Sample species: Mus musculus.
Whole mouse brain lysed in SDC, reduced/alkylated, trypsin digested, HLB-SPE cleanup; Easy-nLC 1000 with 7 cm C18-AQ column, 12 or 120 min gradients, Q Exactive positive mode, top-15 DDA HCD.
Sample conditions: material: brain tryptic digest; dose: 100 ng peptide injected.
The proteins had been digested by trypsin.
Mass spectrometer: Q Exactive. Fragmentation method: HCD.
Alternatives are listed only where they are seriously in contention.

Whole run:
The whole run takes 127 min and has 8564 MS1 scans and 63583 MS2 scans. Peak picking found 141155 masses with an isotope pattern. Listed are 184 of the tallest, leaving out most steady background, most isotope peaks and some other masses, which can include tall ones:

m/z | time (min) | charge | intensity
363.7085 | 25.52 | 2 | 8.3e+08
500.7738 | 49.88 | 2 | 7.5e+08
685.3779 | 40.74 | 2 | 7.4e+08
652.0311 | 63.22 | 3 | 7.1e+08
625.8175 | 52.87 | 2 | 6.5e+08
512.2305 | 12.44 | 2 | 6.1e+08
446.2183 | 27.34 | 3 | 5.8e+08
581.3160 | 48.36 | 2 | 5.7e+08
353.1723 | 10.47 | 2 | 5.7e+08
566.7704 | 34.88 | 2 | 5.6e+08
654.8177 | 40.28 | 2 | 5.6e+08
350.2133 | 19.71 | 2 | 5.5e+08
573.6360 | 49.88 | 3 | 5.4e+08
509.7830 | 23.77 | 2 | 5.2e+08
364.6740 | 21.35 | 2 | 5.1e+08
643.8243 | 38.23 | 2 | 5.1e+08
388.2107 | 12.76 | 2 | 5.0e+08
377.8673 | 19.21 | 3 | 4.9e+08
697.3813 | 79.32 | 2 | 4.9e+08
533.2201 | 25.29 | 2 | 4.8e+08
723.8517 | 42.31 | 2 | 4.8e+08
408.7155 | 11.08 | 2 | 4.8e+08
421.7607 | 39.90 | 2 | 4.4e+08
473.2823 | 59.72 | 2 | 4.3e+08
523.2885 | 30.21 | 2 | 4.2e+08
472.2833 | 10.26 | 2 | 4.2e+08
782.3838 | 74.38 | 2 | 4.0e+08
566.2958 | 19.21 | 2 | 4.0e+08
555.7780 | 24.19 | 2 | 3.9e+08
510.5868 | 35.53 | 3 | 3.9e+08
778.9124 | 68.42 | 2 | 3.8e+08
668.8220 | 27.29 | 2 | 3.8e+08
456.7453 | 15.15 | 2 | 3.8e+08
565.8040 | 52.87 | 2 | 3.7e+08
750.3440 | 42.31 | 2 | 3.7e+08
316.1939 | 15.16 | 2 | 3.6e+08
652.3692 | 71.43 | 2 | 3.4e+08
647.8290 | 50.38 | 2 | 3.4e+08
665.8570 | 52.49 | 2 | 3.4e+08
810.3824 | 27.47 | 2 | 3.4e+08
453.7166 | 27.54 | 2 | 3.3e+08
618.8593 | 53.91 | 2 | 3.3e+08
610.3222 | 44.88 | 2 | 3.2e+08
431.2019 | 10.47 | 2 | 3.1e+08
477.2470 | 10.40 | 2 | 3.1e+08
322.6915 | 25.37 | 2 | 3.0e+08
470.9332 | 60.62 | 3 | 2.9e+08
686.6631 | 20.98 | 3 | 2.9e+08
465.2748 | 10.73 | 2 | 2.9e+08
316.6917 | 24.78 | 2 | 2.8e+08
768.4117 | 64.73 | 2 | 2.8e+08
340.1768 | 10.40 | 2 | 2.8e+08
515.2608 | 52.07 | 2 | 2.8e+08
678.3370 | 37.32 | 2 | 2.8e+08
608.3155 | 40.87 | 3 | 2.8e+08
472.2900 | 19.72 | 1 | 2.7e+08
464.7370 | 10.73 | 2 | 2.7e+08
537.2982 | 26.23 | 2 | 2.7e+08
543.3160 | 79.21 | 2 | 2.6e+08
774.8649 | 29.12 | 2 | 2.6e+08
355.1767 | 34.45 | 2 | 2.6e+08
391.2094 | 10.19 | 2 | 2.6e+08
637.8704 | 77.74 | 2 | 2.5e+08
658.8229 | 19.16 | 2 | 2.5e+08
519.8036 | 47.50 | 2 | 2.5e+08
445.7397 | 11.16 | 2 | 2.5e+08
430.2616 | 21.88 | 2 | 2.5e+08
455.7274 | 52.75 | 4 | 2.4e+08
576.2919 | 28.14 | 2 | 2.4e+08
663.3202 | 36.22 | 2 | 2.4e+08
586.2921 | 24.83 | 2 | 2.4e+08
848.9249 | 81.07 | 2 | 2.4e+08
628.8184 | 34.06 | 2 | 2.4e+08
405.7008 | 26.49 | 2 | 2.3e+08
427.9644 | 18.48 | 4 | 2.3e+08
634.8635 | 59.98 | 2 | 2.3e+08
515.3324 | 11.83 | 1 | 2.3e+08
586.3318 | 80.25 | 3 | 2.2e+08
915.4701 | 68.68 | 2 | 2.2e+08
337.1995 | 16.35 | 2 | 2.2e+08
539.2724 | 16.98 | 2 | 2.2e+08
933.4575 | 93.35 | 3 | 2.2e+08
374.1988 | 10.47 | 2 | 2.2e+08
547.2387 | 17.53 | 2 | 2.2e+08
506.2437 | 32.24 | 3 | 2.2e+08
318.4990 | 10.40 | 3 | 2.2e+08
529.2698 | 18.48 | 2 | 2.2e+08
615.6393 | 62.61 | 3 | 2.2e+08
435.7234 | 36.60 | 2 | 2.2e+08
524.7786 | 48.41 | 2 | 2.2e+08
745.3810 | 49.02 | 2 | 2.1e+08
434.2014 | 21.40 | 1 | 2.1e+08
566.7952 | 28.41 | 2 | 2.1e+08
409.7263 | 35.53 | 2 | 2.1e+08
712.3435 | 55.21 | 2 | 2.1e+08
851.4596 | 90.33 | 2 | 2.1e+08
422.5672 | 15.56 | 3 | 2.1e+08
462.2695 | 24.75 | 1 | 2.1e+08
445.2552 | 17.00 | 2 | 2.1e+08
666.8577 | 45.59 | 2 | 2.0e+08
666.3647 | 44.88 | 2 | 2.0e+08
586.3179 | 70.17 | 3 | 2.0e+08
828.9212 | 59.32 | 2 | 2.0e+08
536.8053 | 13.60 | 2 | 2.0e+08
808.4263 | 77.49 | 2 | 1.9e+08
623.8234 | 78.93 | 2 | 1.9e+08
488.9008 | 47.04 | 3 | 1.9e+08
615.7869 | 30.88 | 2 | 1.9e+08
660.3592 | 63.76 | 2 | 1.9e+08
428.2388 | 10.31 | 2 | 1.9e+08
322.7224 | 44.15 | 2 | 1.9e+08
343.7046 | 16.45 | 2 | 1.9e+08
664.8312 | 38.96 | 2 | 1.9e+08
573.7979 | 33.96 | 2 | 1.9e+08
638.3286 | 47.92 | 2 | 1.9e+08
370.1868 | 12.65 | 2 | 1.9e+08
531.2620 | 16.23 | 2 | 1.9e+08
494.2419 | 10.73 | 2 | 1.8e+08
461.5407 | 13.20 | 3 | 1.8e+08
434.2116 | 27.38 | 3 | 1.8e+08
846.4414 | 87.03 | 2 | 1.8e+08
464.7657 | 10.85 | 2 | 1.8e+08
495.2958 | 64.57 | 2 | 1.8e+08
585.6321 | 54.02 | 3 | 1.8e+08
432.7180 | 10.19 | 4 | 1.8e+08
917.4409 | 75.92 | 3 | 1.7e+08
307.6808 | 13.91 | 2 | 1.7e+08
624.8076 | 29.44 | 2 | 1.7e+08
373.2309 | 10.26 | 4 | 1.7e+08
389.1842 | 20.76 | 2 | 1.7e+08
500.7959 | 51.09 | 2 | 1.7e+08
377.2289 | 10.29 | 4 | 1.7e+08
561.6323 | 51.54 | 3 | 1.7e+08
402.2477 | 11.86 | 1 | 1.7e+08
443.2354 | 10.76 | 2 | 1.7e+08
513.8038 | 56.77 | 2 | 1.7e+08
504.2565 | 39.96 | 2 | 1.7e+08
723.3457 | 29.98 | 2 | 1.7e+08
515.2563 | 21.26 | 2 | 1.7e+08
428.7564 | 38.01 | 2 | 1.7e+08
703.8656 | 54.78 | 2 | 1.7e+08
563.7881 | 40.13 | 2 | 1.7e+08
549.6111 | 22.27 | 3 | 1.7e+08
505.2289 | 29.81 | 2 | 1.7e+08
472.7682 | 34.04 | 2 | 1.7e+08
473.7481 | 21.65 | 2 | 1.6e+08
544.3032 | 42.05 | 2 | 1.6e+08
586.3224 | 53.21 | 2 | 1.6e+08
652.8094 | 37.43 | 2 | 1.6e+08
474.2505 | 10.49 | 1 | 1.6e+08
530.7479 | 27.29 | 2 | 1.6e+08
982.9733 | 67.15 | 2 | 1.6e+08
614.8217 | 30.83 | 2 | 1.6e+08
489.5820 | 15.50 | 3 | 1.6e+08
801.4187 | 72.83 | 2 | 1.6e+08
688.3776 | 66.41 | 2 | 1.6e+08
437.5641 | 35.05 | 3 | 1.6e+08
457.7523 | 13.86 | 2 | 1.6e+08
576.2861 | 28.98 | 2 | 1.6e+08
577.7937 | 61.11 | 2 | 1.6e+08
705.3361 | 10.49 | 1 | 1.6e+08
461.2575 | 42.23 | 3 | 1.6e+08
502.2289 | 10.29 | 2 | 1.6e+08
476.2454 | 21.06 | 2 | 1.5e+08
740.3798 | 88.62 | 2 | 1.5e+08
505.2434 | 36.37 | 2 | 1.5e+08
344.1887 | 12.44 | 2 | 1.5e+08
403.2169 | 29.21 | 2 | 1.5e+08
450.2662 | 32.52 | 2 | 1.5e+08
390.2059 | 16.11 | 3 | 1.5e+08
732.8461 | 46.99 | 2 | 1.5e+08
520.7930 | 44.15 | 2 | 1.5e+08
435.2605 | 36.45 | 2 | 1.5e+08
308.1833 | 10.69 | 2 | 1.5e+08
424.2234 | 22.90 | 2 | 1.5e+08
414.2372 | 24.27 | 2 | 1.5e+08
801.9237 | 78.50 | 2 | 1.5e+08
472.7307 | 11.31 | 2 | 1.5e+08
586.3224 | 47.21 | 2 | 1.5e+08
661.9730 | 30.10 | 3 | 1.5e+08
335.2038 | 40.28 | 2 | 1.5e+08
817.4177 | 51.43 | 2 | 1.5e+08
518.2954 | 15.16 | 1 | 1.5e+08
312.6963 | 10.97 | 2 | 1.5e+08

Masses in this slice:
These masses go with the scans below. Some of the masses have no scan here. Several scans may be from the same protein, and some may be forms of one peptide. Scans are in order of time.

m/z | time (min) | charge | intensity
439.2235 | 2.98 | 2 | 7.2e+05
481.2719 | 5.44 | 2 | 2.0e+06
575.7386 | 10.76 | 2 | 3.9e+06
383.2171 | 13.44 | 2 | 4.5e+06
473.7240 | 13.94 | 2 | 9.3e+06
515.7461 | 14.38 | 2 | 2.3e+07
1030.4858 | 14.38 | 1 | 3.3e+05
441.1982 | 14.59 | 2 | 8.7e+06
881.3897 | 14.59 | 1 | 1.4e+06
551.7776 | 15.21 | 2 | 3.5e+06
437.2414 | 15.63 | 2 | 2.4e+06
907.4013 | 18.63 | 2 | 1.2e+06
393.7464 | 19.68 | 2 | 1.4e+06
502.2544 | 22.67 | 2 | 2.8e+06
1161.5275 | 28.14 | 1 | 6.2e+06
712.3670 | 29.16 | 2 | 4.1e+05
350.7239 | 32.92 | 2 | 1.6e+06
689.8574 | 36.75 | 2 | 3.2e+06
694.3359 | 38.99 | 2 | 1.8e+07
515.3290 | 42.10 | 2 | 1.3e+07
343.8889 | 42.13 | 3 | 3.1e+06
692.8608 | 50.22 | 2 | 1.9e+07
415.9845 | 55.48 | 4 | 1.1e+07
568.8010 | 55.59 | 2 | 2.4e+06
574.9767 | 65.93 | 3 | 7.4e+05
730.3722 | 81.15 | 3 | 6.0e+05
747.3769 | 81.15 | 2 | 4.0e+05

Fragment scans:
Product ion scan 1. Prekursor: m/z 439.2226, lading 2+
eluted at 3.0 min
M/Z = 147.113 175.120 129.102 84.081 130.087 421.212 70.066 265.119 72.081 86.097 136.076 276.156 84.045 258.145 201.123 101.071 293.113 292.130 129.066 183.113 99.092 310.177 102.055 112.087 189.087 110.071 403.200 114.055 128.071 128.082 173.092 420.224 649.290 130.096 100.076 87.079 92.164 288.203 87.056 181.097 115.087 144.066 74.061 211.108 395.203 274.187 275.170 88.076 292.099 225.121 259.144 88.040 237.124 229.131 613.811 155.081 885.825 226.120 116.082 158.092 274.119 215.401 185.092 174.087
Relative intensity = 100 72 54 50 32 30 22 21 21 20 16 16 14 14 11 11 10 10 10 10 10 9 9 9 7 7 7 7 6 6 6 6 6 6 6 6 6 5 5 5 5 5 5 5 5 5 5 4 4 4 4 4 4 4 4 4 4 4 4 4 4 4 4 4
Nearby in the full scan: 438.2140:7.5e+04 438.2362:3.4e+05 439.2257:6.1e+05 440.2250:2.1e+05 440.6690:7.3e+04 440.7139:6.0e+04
Assignment: no peptide assigned

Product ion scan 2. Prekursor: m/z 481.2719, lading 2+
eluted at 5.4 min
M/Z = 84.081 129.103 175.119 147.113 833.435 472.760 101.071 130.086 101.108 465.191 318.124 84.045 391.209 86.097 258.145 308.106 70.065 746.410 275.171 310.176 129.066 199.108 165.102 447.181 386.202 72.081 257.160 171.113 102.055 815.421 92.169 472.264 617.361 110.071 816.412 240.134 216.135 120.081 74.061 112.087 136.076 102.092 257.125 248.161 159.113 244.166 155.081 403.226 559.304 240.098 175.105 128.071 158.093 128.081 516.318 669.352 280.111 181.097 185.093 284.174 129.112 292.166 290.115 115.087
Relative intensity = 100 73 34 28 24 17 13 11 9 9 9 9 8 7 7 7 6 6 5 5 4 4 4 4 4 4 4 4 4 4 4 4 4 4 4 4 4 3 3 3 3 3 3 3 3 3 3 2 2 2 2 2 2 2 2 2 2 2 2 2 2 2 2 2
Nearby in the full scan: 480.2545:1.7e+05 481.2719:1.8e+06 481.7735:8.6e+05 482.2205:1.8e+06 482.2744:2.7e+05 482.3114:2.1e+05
Assignment: KSETLQQK
ID confidence: 99%
What each peak is: 74.061 -> Imm-T, 84.045 -> Imm-E-H2O, 84.081 -> Imm-K-NH3, 86.097 -> Imm-L/I, 101.071 -> Imm-Q, 101.108 -> a1, 102.055 -> Imm-E, 129.103 -> y1-H2O, 130.086 -> y1-NH3, 147.113 -> y1, 199.108 -> b2-NH3, 216.135 -> b2, 257.160 -> y2-H2O, 258.145 -> y2-NH3, 275.171 -> y2, 386.202 -> y3-NH3, 403.226 -> y3, 472.264 -> prec-H2O^2, 472.760 -> prec-NH3^2, 516.318 -> y4, 559.304 -> b5, 617.361 -> y5, 669.352 -> b6-H2O, 746.410 -> y6, 815.421 -> b7, 816.412 -> y7-NH3, 833.435 -> y7

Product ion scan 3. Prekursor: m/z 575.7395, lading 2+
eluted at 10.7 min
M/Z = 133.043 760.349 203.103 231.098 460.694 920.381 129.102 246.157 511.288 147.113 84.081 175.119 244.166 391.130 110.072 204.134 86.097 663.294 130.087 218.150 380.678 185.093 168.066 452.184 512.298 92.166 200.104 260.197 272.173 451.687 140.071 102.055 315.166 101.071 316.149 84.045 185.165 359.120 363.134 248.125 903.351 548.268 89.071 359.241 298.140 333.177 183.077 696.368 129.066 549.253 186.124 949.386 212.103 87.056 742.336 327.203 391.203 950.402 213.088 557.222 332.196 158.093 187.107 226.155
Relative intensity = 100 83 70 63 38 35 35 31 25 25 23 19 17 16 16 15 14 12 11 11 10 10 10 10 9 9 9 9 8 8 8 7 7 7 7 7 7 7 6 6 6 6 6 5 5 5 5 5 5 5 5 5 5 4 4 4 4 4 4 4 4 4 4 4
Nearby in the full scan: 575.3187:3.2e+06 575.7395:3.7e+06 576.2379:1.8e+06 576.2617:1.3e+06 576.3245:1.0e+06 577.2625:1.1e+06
Assignment: TEC(cam)PN(deam)TNEGK
ID confidence: 50%
Alternatives: TEC(cam)PNTN(deam)EGK 45%
Positional isomers that this scan does not fully resolve.
What each peak is for the first candidate: 84.045 -> Imm-E-H2O, 84.081 -> Imm-K-NH3, 87.056 -> Imm-N, 102.055 -> Imm-E, 129.102 -> y1-H2O, 130.087 -> y1-NH3, 133.043 -> Imm-C(cam), 147.113 -> y1, 186.124 -> y2-H2O, 187.107 -> y2-NH3, 203.103 -> a2, 204.134 -> y2, 213.088 -> b2-H2O, 231.098 -> b2, 315.166 -> y3-H2O, 316.149 -> y3-NH3, 333.177 -> y3, 363.134 -> a3, 380.678 -> y7^2, 391.130 -> b3, 451.687 -> y8-H2O^2, 452.184 -> y8-NH3^2, 460.694 -> y8^2, 548.268 -> y5, 557.222 -> internal PN(deam)TNE, 663.294 -> y6, 742.336 -> y7-H2O, 760.349 -> y7, 903.351 -> y8-NH3, 920.381 -> y8

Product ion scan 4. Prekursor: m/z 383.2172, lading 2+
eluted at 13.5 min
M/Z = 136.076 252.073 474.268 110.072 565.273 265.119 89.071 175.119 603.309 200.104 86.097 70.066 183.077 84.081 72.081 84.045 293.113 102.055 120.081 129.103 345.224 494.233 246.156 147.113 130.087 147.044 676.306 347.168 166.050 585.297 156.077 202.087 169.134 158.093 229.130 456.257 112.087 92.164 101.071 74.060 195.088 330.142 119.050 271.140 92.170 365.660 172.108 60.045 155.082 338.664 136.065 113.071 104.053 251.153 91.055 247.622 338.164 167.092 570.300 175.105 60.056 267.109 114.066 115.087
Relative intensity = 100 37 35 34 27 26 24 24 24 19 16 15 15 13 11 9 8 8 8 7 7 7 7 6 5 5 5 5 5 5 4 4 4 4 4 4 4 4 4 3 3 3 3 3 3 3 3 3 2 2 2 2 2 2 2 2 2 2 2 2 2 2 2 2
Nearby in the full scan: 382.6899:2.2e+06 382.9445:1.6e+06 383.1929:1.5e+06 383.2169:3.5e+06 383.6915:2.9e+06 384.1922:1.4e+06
Assignment: none found

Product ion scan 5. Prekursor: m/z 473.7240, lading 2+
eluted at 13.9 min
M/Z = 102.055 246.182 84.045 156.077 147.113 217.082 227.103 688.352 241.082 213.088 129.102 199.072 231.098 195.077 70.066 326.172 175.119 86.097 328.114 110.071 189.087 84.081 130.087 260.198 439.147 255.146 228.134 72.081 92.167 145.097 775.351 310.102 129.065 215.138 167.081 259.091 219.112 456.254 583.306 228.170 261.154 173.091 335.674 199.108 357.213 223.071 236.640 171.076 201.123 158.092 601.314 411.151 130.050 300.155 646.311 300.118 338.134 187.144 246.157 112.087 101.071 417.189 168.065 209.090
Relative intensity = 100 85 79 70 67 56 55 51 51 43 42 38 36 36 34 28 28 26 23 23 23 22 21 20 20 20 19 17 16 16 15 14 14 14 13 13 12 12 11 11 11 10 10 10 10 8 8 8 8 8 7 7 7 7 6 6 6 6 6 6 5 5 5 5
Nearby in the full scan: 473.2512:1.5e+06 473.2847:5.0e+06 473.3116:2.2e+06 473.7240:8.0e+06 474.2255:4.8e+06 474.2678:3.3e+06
Assignment: EESEPEVK
ID confidence: 99%
What each peak is: 70.066 -> Imm-P, 72.081 -> Imm-V, 84.045 -> Imm-E-H2O, 84.081 -> Imm-K-NH3, 102.055 -> a1, 129.102 -> y1-H2O, 130.087 -> y1-NH3, 147.113 -> y1, 228.170 -> y2-H2O, 231.098 -> a2, 236.640 -> y4^2, 241.082 -> b2-H2O, 246.182 -> y2, 259.091 -> b2, 326.172 -> internal PEV, 328.114 -> b3-H2O, 335.674 -> y6-H2O^2, 357.213 -> y3-H2O, 583.306 -> y5-H2O, 601.314 -> y5, 688.352 -> y6

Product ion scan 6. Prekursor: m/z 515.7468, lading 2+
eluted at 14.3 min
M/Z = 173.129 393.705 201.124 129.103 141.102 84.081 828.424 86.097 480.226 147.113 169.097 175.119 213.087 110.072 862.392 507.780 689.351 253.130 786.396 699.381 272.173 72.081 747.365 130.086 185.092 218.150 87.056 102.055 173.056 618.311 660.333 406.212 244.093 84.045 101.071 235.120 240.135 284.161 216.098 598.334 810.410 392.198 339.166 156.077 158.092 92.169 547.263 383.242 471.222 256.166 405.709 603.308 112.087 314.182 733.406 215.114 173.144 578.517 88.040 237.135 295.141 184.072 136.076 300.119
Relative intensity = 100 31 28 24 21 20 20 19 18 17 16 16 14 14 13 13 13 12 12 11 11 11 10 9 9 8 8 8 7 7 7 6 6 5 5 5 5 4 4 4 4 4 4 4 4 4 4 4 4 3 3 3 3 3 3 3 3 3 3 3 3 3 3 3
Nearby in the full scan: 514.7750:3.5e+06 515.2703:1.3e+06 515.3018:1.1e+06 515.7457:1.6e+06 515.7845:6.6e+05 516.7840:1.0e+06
Assignment: APDSGAEVER
ID confidence: 99%
What each peak is: 72.081 -> Imm-V, 84.045 -> Imm-E-H2O, 88.040 -> Imm-D, 102.055 -> Imm-E, 112.087 -> Imm-R-NH3, 141.102 -> a2, 158.092 -> y1-NH3, 169.097 -> b2, 175.119 -> y1, 471.222 -> y9-H2O^2, 480.226 -> y9^2, 603.308 -> y5, 660.333 -> y6, 747.365 -> y7, 862.392 -> y8
Probable second peptide in the scan: SLETNTHVK/2 at m/z 514.77, with 147.113 -> y1, 201.124 -> b2, 383.242 -> y3, 598.334 -> y5, 699.381 -> y6, 828.424 -> y7

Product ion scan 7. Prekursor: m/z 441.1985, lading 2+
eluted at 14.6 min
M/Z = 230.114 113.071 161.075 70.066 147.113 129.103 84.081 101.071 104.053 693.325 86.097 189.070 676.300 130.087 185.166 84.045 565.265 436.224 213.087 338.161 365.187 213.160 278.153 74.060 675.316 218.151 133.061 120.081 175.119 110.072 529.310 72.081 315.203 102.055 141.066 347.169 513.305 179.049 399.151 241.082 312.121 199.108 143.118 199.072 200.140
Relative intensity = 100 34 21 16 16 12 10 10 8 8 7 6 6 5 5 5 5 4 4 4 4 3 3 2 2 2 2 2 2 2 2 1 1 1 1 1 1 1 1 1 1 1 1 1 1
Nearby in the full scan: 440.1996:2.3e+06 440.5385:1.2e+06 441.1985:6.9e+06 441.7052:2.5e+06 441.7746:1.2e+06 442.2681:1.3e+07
Assignment: GMQEASMK
ID confidence: 99%
What each peak is: 84.045 -> Imm-E-H2O, 84.081 -> Imm-K-NH3, 101.071 -> Imm-Q, 102.055 -> Imm-E, 104.053 -> Imm-M, 129.103 -> y1-H2O, 130.087 -> y1-NH3, 147.113 -> y1, 161.075 -> a2, 189.070 -> b2, 278.153 -> y2, 338.161 -> y6-H2O^2, 347.169 -> y6^2, 365.187 -> y3, 436.224 -> y4, 565.265 -> y5, 675.316 -> y6-H2O, 676.300 -> y6-NH3, 693.325 -> y6

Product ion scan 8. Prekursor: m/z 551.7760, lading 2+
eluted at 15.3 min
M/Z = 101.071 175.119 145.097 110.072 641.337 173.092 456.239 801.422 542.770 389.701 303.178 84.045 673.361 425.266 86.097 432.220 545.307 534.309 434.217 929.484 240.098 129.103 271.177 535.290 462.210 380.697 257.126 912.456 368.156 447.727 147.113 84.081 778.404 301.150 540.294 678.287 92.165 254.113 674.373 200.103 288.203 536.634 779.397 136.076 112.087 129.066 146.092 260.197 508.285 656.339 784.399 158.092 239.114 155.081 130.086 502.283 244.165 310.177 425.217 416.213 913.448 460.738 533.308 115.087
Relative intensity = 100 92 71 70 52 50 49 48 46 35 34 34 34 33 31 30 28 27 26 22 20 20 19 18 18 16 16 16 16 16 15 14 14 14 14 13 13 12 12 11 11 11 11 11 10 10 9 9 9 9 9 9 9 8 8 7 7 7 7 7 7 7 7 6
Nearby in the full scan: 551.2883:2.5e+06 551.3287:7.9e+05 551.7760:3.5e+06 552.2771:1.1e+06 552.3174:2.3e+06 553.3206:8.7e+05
Assignment: (pyro)-QAAAHTDHLR
ID confidence: 99%
What each peak is: 84.045 -> a1, 86.097 -> Imm-L/I, 101.071 -> Imm-Q, 110.072 -> Imm-H, 112.087 -> Imm-R-NH3, 155.081 -> a2, 158.092 -> y1-NH3, 175.119 -> y1, 254.113 -> b3, 271.177 -> y2-NH3, 288.203 -> y2, 380.697 -> y6-H2O^2, 389.701 -> y6^2, 416.213 -> y7-H2O^2, 425.217 -> y7^2, 425.266 -> y3, 434.217 -> a5, 460.738 -> y8^2, 462.210 -> b5, 540.294 -> y4, 542.770 -> prec-H2O^2, 641.337 -> y5, 678.287 -> b7, 778.404 -> y6

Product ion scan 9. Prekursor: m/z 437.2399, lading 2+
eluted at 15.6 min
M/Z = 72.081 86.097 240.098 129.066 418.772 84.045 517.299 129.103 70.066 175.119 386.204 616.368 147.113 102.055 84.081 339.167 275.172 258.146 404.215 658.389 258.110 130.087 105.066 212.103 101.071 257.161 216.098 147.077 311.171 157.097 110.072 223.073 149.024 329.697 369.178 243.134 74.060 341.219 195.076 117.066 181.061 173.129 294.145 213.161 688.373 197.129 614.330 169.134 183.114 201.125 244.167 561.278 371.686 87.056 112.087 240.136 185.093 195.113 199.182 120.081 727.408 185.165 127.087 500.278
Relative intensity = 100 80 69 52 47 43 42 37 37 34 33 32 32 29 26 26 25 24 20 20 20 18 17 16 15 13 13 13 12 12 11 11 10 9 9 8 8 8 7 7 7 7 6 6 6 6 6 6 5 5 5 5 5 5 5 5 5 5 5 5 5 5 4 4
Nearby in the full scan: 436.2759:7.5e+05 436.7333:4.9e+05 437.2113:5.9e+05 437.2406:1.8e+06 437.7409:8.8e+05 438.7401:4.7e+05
Assignment: EQVLEQK
ID confidence: 99%
What each peak is: 72.081 -> Imm-V, 84.045 -> Imm-E-H2O, 84.081 -> Imm-K-NH3, 86.097 -> Imm-L/I, 101.071 -> Imm-Q, 102.055 -> a1, 129.103 -> y1-H2O, 130.087 -> y1-NH3, 147.113 -> y1, 185.165 -> internal VL-CO, 213.161 -> internal VL, 240.098 -> b2-H2O, 243.134 -> internal LE, 257.161 -> y2-H2O, 258.110 -> b2, 258.146 -> y2-NH3, 275.172 -> y2, 339.167 -> b3-H2O, 341.219 -> internal QVL, 386.204 -> y3-H2O, 404.215 -> y3, 500.278 -> y4-NH3, 517.299 -> y4, 616.368 -> y5

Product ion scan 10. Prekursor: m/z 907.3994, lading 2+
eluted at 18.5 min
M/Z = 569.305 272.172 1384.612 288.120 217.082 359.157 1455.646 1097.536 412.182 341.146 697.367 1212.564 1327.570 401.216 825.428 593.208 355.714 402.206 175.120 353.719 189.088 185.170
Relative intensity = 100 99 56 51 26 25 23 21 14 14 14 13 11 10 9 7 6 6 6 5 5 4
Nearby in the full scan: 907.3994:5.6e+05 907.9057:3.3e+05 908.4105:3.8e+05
Assignment: SEAAAGDDGSQQQPAEPR
ID confidence: 99%
What each peak is: 175.120 -> y1, 189.088 -> a2, 217.082 -> b2, 272.172 -> y2, 288.120 -> b3, 341.146 -> b4-H2O, 359.157 -> b4, 401.216 -> y3, 412.182 -> b5-H2O, 569.305 -> y5, 697.367 -> y6, 825.428 -> y7, 1097.536 -> y10, 1212.564 -> y11, 1384.612 -> y13, 1455.646 -> y14

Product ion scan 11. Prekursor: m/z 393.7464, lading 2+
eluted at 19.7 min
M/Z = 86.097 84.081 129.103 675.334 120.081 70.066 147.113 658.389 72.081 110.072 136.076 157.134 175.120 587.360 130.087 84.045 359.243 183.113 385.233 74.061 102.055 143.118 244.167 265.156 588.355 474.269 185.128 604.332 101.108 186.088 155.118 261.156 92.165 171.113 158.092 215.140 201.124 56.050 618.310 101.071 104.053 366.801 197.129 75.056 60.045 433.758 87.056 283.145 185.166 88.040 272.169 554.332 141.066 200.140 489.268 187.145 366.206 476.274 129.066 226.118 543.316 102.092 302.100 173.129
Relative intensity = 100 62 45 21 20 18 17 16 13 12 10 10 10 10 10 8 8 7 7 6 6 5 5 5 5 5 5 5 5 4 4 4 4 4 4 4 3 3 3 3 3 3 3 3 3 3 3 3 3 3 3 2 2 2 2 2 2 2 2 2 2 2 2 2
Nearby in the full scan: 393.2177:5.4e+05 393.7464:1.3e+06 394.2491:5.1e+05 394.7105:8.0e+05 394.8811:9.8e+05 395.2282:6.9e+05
Assignment: KALDLAR
ID confidence: 65%
Alternatives: KALDIAR 30%
Mass alone cannot separate the I and L versions.
What each peak is for the first candidate: 84.081 -> Imm-K-NH3, 86.097 -> Imm-L/I, 88.040 -> Imm-D, 101.108 -> a1, 158.092 -> y1-NH3, 175.120 -> y1, 183.113 -> b2-NH3, 200.140 -> b2, 359.243 -> y3, 385.233 -> prec-NH3^2, 474.269 -> y4, 587.360 -> y5, 658.389 -> y6

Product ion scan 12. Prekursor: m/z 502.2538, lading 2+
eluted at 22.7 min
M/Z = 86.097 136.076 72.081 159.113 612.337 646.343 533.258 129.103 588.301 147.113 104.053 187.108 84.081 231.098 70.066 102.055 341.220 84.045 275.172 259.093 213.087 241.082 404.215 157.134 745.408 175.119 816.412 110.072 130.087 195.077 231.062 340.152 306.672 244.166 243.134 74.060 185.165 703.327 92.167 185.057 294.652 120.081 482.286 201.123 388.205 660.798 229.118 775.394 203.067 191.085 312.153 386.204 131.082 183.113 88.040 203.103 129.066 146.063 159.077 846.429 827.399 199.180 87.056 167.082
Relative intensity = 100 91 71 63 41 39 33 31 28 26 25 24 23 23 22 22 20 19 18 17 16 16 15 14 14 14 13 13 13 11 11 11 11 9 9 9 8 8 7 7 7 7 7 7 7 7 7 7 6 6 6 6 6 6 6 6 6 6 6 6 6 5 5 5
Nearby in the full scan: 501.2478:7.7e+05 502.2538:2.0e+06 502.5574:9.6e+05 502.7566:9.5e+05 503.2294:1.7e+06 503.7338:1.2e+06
Assignment: EEVLEEGAK
ID confidence: 99%
What each peak is: 72.081 -> Imm-V, 84.045 -> Imm-E-H2O, 84.081 -> Imm-K-NH3, 86.097 -> Imm-L/I, 102.055 -> a1, 129.103 -> y1-H2O, 130.087 -> y1-NH3, 147.113 -> y1, 201.123 -> y2-NH3, 231.098 -> a2, 241.082 -> b2-H2O, 259.093 -> b2, 275.172 -> y3, 340.152 -> b3-H2O, 386.204 -> y4-H2O, 404.215 -> y4, 533.258 -> y5, 646.343 -> y6, 745.408 -> y7

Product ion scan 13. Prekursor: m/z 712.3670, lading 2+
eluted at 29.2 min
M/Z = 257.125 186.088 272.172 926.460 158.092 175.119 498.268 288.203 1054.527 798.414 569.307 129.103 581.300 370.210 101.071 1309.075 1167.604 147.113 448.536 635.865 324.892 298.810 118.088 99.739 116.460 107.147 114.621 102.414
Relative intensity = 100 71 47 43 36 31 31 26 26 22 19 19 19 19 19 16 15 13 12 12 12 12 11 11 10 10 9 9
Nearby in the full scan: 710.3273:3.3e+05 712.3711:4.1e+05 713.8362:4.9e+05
Assignment: (cam)-GAALQQTQAPEPR
ID confidence: 70%
Alternatives: another sequence or form 30%
What each peak is: 101.071 -> Imm-Q, 158.092 -> a2, 175.119 -> y1, 186.088 -> b2, 257.125 -> b3, 272.172 -> y2, 370.210 -> b4, 498.268 -> b5, 569.307 -> y5, 798.414 -> y7, 1054.527 -> y9, 1167.604 -> y10

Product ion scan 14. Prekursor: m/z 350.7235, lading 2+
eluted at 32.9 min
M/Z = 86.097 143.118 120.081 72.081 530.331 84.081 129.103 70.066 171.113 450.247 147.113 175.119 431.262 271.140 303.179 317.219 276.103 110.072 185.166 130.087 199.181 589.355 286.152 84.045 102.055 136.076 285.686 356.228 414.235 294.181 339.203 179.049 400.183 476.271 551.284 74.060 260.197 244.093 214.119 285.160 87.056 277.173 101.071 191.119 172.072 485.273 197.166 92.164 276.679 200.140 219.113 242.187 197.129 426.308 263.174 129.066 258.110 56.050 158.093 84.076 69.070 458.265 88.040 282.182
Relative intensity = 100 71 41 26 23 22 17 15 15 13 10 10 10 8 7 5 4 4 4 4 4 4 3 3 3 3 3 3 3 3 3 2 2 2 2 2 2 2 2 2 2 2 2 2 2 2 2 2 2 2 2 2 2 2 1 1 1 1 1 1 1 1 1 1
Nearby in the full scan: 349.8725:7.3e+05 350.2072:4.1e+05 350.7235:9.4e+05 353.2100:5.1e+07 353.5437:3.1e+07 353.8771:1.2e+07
Assignment: GLVNGLK
ID confidence: 98%
What each peak is: 72.081 -> Imm-V, 84.081 -> Imm-K-NH3, 86.097 -> Imm-L/I, 87.056 -> Imm-N, 129.103 -> y1-H2O, 130.087 -> y1-NH3, 143.118 -> a2, 147.113 -> y1, 171.113 -> b2, 172.072 -> internal NG, 214.119 -> internal VN, 242.187 -> a3, 260.197 -> y2, 271.140 -> internal VNG, 317.219 -> y3, 414.235 -> y4-NH3, 431.262 -> y4, 530.331 -> y5

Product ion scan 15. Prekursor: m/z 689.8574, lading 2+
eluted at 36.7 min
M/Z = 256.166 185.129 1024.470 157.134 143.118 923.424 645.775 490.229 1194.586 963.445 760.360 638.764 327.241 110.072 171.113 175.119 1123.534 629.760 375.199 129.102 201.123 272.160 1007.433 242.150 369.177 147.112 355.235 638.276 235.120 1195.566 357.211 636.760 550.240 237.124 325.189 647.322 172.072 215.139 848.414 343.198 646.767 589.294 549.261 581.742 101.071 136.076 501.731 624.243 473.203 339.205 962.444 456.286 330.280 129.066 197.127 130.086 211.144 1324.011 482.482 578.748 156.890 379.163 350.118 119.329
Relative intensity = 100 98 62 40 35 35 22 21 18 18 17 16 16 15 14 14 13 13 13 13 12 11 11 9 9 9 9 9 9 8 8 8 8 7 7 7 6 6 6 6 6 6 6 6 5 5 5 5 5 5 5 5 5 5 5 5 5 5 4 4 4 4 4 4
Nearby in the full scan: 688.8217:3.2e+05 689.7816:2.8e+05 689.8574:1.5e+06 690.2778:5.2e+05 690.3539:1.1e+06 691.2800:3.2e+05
Assignment: LAAVTYNGVDNNK
ID confidence: 99%
What each peak is: 129.102 -> y1-H2O, 130.086 -> y1-NH3, 136.076 -> Imm-Y, 143.118 -> internal AV-CO, 147.112 -> y1, 157.134 -> a2, 171.113 -> internal AV, 172.072 -> internal NG, 185.129 -> b2, 201.123 -> internal VT, 242.150 -> internal AAV, 256.166 -> b3, 272.160 -> internal AVT, 327.241 -> a4, 343.198 -> internal AAVT, 355.235 -> b4, 375.199 -> y3, 379.163 -> internal TYN, 456.286 -> b5, 473.203 -> y4-NH3, 490.229 -> y4, 589.294 -> y5, 760.360 -> y7, 923.424 -> y8, 1024.470 -> y9, 1123.534 -> y10, 1194.586 -> y11

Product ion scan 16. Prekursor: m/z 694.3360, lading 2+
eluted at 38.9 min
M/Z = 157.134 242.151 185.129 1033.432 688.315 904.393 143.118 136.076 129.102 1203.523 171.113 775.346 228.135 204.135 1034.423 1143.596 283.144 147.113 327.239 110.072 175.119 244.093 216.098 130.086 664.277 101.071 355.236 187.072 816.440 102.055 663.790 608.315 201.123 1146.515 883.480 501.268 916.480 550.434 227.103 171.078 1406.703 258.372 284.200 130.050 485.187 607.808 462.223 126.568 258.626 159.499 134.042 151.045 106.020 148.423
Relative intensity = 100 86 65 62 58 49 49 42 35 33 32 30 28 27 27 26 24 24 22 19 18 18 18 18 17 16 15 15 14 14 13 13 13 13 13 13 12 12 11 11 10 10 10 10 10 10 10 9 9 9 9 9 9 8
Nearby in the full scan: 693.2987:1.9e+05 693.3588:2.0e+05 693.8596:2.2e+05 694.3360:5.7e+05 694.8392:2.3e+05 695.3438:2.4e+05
Assignment: ALGLEESPEEEGK
ID confidence: 99%
What each peak is: 102.055 -> Imm-E, 129.102 -> y1-H2O, 130.086 -> y1-NH3, 143.118 -> internal LG-CO, 147.113 -> y1, 157.134 -> a2, 171.113 -> internal LG, 185.129 -> b2, 187.072 -> internal EG, 204.135 -> y2, 227.103 -> internal PE, 242.151 -> b3, 284.200 -> internal LGL, 327.239 -> a4, 355.236 -> b4, 462.223 -> y4, 485.187 -> internal PEEE, 688.315 -> y6, 775.346 -> y7, 904.393 -> y8, 1033.432 -> y9, 1146.515 -> y10, 1203.523 -> y11

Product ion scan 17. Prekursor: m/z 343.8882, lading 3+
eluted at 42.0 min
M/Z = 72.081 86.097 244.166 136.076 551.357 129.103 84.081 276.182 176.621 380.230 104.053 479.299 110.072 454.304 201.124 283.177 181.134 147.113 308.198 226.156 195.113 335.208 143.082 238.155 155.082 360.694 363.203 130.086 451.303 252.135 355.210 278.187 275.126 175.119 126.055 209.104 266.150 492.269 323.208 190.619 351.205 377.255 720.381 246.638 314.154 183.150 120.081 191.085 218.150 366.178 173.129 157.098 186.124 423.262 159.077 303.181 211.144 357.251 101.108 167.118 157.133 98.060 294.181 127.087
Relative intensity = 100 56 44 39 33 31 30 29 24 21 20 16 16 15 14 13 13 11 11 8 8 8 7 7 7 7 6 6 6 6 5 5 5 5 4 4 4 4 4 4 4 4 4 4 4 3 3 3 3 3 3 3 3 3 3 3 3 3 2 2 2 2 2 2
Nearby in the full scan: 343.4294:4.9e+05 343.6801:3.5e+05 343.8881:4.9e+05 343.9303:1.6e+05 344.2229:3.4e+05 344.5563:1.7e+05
Assignment: KGPPVPPLPK
ID confidence: 99%
What each peak is: 72.081 -> Imm-V, 84.081 -> Imm-K-NH3, 86.097 -> Imm-L/I, 101.108 -> a1, 127.087 -> internal GP-CO, 129.103 -> y1-H2O, 130.086 -> y1-NH3, 147.113 -> y1, 155.082 -> internal GP, 167.118 -> internal PP-CO, 183.150 -> internal PL-CO, 186.124 -> b2, 190.619 -> b4^2, 195.113 -> internal PP, 211.144 -> internal PL, 226.156 -> y2-H2O, 244.166 -> y2, 252.135 -> internal GPP, 266.150 -> b3-NH3, 276.182 -> y5^2, 283.177 -> b3, 294.181 -> internal PPV, 308.198 -> internal PPL, 351.205 -> internal GPPV, 357.251 -> y3, 363.203 -> b4-NH3, 380.230 -> b4, 451.303 -> a5, 454.304 -> y4, 479.299 -> b5, 551.357 -> y5

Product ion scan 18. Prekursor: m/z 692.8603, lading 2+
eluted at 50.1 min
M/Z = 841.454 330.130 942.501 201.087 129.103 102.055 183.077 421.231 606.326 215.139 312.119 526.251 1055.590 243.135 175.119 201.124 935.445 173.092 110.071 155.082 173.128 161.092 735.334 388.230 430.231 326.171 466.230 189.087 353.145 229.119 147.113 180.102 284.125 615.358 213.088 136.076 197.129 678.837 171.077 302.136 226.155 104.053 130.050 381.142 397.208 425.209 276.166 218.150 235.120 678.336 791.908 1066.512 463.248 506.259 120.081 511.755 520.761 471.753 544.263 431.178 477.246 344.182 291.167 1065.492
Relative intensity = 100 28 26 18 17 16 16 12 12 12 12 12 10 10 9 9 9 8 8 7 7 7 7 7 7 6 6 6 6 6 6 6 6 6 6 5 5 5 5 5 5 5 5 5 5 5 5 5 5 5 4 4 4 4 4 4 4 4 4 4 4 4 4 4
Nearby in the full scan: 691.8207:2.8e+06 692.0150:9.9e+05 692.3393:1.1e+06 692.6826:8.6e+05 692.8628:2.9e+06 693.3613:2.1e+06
Assignment: EAELTPENIAAAR
ID confidence: 99%
What each peak is: 102.055 -> a1, 173.092 -> a2, 175.119 -> y1, 183.077 -> b2-H2O, 197.129 -> internal LT-H2O, 201.087 -> b2, 215.139 -> internal LT, 243.135 -> internal EL, 302.136 -> a3, 312.119 -> b3-H2O, 326.171 -> internal ELT-H2O, 330.130 -> b3, 344.182 -> internal ELT, 388.230 -> y4, 421.231 -> y8^2, 471.753 -> y9^2, 526.251 -> b5-H2O, 544.263 -> b5, 615.358 -> y6, 841.454 -> y8, 942.501 -> y9, 1055.590 -> y10

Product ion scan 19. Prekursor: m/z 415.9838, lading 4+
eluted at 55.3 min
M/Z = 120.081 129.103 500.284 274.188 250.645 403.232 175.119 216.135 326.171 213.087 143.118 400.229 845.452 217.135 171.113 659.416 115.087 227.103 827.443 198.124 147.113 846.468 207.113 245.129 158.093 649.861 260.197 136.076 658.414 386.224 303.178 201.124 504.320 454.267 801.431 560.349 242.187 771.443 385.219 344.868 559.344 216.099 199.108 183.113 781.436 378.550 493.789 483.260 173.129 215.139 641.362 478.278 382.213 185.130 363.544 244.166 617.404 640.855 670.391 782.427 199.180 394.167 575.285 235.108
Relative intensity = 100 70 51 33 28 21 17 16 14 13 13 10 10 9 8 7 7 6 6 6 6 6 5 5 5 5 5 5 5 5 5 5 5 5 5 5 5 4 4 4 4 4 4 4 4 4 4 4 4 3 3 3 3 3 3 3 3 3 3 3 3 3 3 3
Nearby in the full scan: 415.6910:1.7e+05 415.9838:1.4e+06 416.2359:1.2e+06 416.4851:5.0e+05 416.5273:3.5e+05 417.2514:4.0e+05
Assignment: FSKPDLKPFTPEVR
ID confidence: 99%
What each peak is: 120.081 -> Imm-F, 158.093 -> y1-NH3, 171.113 -> internal TP-CO, 175.119 -> y1, 198.124 -> internal SK-H2O, 199.108 -> internal TP, 207.113 -> a2, 213.087 -> internal PD, 216.135 -> internal SK, 217.135 -> internal PF-CO, 227.103 -> internal PE, 235.108 -> b2, 242.187 -> internal LK, 245.129 -> internal PF, 250.645 -> y4^2, 274.188 -> y2, 326.171 -> internal PDL, 385.219 -> y3-H2O, 403.232 -> y3, 454.267 -> internal KPDL, 483.260 -> y4-NH3, 500.284 -> y4, 575.285 -> b5, 640.855 -> y11-H2O^2, 641.362 -> y11-H2O^2 isotope, 649.861 -> y11^2, 827.443 -> y7-H2O, 845.452 -> y7

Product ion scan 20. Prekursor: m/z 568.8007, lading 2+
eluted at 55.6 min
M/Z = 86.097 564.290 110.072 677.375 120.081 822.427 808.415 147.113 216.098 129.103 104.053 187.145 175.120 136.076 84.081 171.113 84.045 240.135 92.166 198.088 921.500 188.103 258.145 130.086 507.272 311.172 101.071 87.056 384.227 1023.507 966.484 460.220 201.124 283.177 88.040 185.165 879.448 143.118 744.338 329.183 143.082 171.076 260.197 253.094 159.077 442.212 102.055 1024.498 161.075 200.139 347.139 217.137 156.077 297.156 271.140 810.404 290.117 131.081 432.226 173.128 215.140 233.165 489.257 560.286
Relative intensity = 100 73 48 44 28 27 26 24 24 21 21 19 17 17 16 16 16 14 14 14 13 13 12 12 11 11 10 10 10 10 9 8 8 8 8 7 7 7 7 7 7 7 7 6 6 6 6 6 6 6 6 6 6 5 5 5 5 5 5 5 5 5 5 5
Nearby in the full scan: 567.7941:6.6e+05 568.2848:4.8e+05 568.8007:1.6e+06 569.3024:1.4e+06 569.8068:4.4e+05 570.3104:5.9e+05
Assignment: LGSAMIGGFAGR
ID confidence: 99%
What each peak is: 86.097 -> Imm-L/I, 104.053 -> Imm-M, 120.081 -> Imm-F, 131.081 -> internal SA-CO, 143.118 -> a2, 159.077 -> internal SA, 171.113 -> b2, 175.120 -> y1, 198.088 -> internal GSA-H2O, 216.098 -> internal GSA, 240.135 -> b3-H2O, 258.145 -> b3, 290.117 -> internal SAM, 311.172 -> b4-H2O, 329.183 -> b4, 347.139 -> internal GSAM, 432.226 -> a5, 442.212 -> b5-H2O, 460.220 -> b5, 507.272 -> y5, 560.286 -> prec-NH3^2, 564.290 -> y6, 677.375 -> y7, 808.415 -> y8, 879.448 -> y9, 966.484 -> y10, 1023.507 -> y11

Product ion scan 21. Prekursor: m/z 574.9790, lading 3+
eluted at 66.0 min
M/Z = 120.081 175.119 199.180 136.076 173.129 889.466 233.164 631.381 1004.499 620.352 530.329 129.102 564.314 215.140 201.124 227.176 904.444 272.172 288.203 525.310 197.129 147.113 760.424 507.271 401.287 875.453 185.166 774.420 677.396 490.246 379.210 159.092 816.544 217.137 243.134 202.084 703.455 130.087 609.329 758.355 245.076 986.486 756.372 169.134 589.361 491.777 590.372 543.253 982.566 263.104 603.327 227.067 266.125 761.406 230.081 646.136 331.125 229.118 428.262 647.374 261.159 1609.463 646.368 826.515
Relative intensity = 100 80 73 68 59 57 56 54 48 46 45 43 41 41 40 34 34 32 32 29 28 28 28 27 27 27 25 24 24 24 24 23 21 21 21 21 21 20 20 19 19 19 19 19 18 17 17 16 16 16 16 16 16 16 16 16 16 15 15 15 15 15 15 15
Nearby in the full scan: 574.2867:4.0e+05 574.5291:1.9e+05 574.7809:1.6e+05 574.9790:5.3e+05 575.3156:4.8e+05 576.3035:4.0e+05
Assignment: QHLQLVEDETELLR
ID confidence: 99%
What each peak is: 175.119 -> y1, 266.125 -> b2, 288.203 -> y2, 379.210 -> b3, 401.287 -> y3, 490.246 -> b4-NH3, 507.271 -> b4, 530.329 -> y4, 603.327 -> b5-NH3, 620.352 -> b5, 631.381 -> y5, 760.424 -> y6, 875.453 -> y7, 986.486 -> y8-H2O, 1004.499 -> y8

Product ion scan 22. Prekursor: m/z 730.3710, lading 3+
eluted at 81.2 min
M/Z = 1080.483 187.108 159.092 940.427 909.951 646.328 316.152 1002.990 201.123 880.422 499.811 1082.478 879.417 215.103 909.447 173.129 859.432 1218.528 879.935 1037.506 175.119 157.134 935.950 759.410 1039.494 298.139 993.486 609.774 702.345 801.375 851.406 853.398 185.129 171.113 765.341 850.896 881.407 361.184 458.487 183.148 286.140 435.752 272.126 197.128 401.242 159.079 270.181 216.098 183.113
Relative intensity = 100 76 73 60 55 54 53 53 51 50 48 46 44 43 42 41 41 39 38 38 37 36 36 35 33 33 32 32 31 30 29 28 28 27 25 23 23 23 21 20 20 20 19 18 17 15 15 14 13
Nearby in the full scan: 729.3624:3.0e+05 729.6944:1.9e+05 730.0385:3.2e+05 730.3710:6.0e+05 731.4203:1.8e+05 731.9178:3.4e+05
Assignment: LAWTGIQ(deam)EHLVSTGFNQMR
ID confidence: 80%
Alternatives: another sequence or form 20%
What each peak is: 157.134 -> a2, 159.092 -> Imm-W, 175.119 -> y1, 185.129 -> b2, 401.242 -> internal LVST, 850.896 -> y15-NH3^2, 853.398 -> y7, 859.432 -> y15^2, 909.951 -> y16^2, 940.427 -> y8, 1002.990 -> y17^2, 1037.506 -> b9, 1039.494 -> y9

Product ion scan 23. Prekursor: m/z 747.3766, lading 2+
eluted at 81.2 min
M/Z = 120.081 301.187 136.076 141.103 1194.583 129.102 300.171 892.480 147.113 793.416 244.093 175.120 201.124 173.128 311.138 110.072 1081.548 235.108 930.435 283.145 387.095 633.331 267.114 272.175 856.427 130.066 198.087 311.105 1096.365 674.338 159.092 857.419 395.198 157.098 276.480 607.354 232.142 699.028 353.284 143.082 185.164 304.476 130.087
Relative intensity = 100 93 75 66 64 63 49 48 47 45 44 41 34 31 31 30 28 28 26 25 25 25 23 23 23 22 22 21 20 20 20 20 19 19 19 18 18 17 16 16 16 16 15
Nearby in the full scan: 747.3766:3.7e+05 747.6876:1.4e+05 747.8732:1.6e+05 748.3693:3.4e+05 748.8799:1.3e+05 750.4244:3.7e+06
Assignment: IWNGMVGELVYGR
ID confidence: 90%
What each peak is: 136.076 -> Imm-Y, 159.092 -> Imm-W, 175.120 -> y1, 232.142 -> y2, 272.175 -> a2, 300.171 -> b2, 395.198 -> y3, 607.354 -> y5, 793.416 -> y7, 892.480 -> y8, 1081.548 -> b10-H2O, 1194.583 -> y11

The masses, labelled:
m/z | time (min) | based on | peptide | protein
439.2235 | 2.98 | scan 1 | unknown | -
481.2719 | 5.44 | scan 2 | KSETLQQK | Map1a
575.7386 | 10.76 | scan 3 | TEC(cam)PN(deam)TNEGK (site uncertain) | Immt
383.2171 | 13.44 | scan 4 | unknown | -
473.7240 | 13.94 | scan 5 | EESEPEVK | Map1a
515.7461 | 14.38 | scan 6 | APDSGAEVER | Map1a
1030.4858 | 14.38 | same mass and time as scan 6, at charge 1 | APDSGAEVER | Map1a
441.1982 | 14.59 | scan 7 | GMQEASMK | Amph
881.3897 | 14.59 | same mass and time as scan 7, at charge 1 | GMQEASMK | Amph
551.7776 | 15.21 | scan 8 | (pyro)-QAAAHTDHLR | Immt
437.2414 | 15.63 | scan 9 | EQVLEQK | Map1a
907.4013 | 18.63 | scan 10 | SEAAAGDDGSQQQPAEPR | Myef2
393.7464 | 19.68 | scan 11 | KALDLAR (I or L uncertain) | Auh (or a close relative)
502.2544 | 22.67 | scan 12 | EEVLEEGAK | Map1a
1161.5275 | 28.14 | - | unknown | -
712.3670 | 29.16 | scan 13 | (cam)-GAALQQTQAPEPR (uncertain) | Map1a, if the peptide is right
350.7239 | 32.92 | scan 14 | GLVNGLK | Map1a
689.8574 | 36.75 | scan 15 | LAAVTYNGVDNNK | Septin7
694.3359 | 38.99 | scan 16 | ALGLEESPEEEGK | Map1a
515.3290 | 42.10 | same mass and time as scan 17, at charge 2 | KGPPVPPLPK | Amph
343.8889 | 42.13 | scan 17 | KGPPVPPLPK | Amph
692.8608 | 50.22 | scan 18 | EAELTPENIAAAR | Map1a
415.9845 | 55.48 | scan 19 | FSKPDLKPFTPEVR | Map1a
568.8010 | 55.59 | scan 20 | LGSAMIGGFAGR | Myef2
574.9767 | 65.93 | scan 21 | QHLQLVEDETELLR | Mtcl3
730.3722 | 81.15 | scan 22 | LAWTGIQ(deam)EHLVSTGFNQMR (uncertain) | Coro7, if the peptide is right
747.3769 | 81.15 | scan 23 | IWNGMVGELVYGR | Gria3

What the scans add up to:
- Scans 2, 5, 6, 9, 12, 14, 16, 18 and 19: 9 peptides of Microtubule-associated protein 1A (Map1a, Q9QYR6). These scans cover residues 338-346, 459-472, 608-617, 629-649, 1348-1355, 1520-1526, 1600-1612 and 2642-2648 of its 2776 residues. Scan 13 may belong here too.
- Scans 3 and 8: 2 peptides of MICOS complex subunit Mic60 (Immt, Q8CAQ8). These scans cover residues 170-179 and 485-494 of its 757 residues.
- Scans 7 and 17: 2 peptides of Amphiphysin (Amph, Q7TQF7). These scans cover residues 69-76 and 299-308 of its 686 residues.
- Scans 10 and 20: 2 peptides of Myelin expression factor 2 (Myef2, Q8C854). These scans cover residues 7-24 and 426-437 of its 591 residues.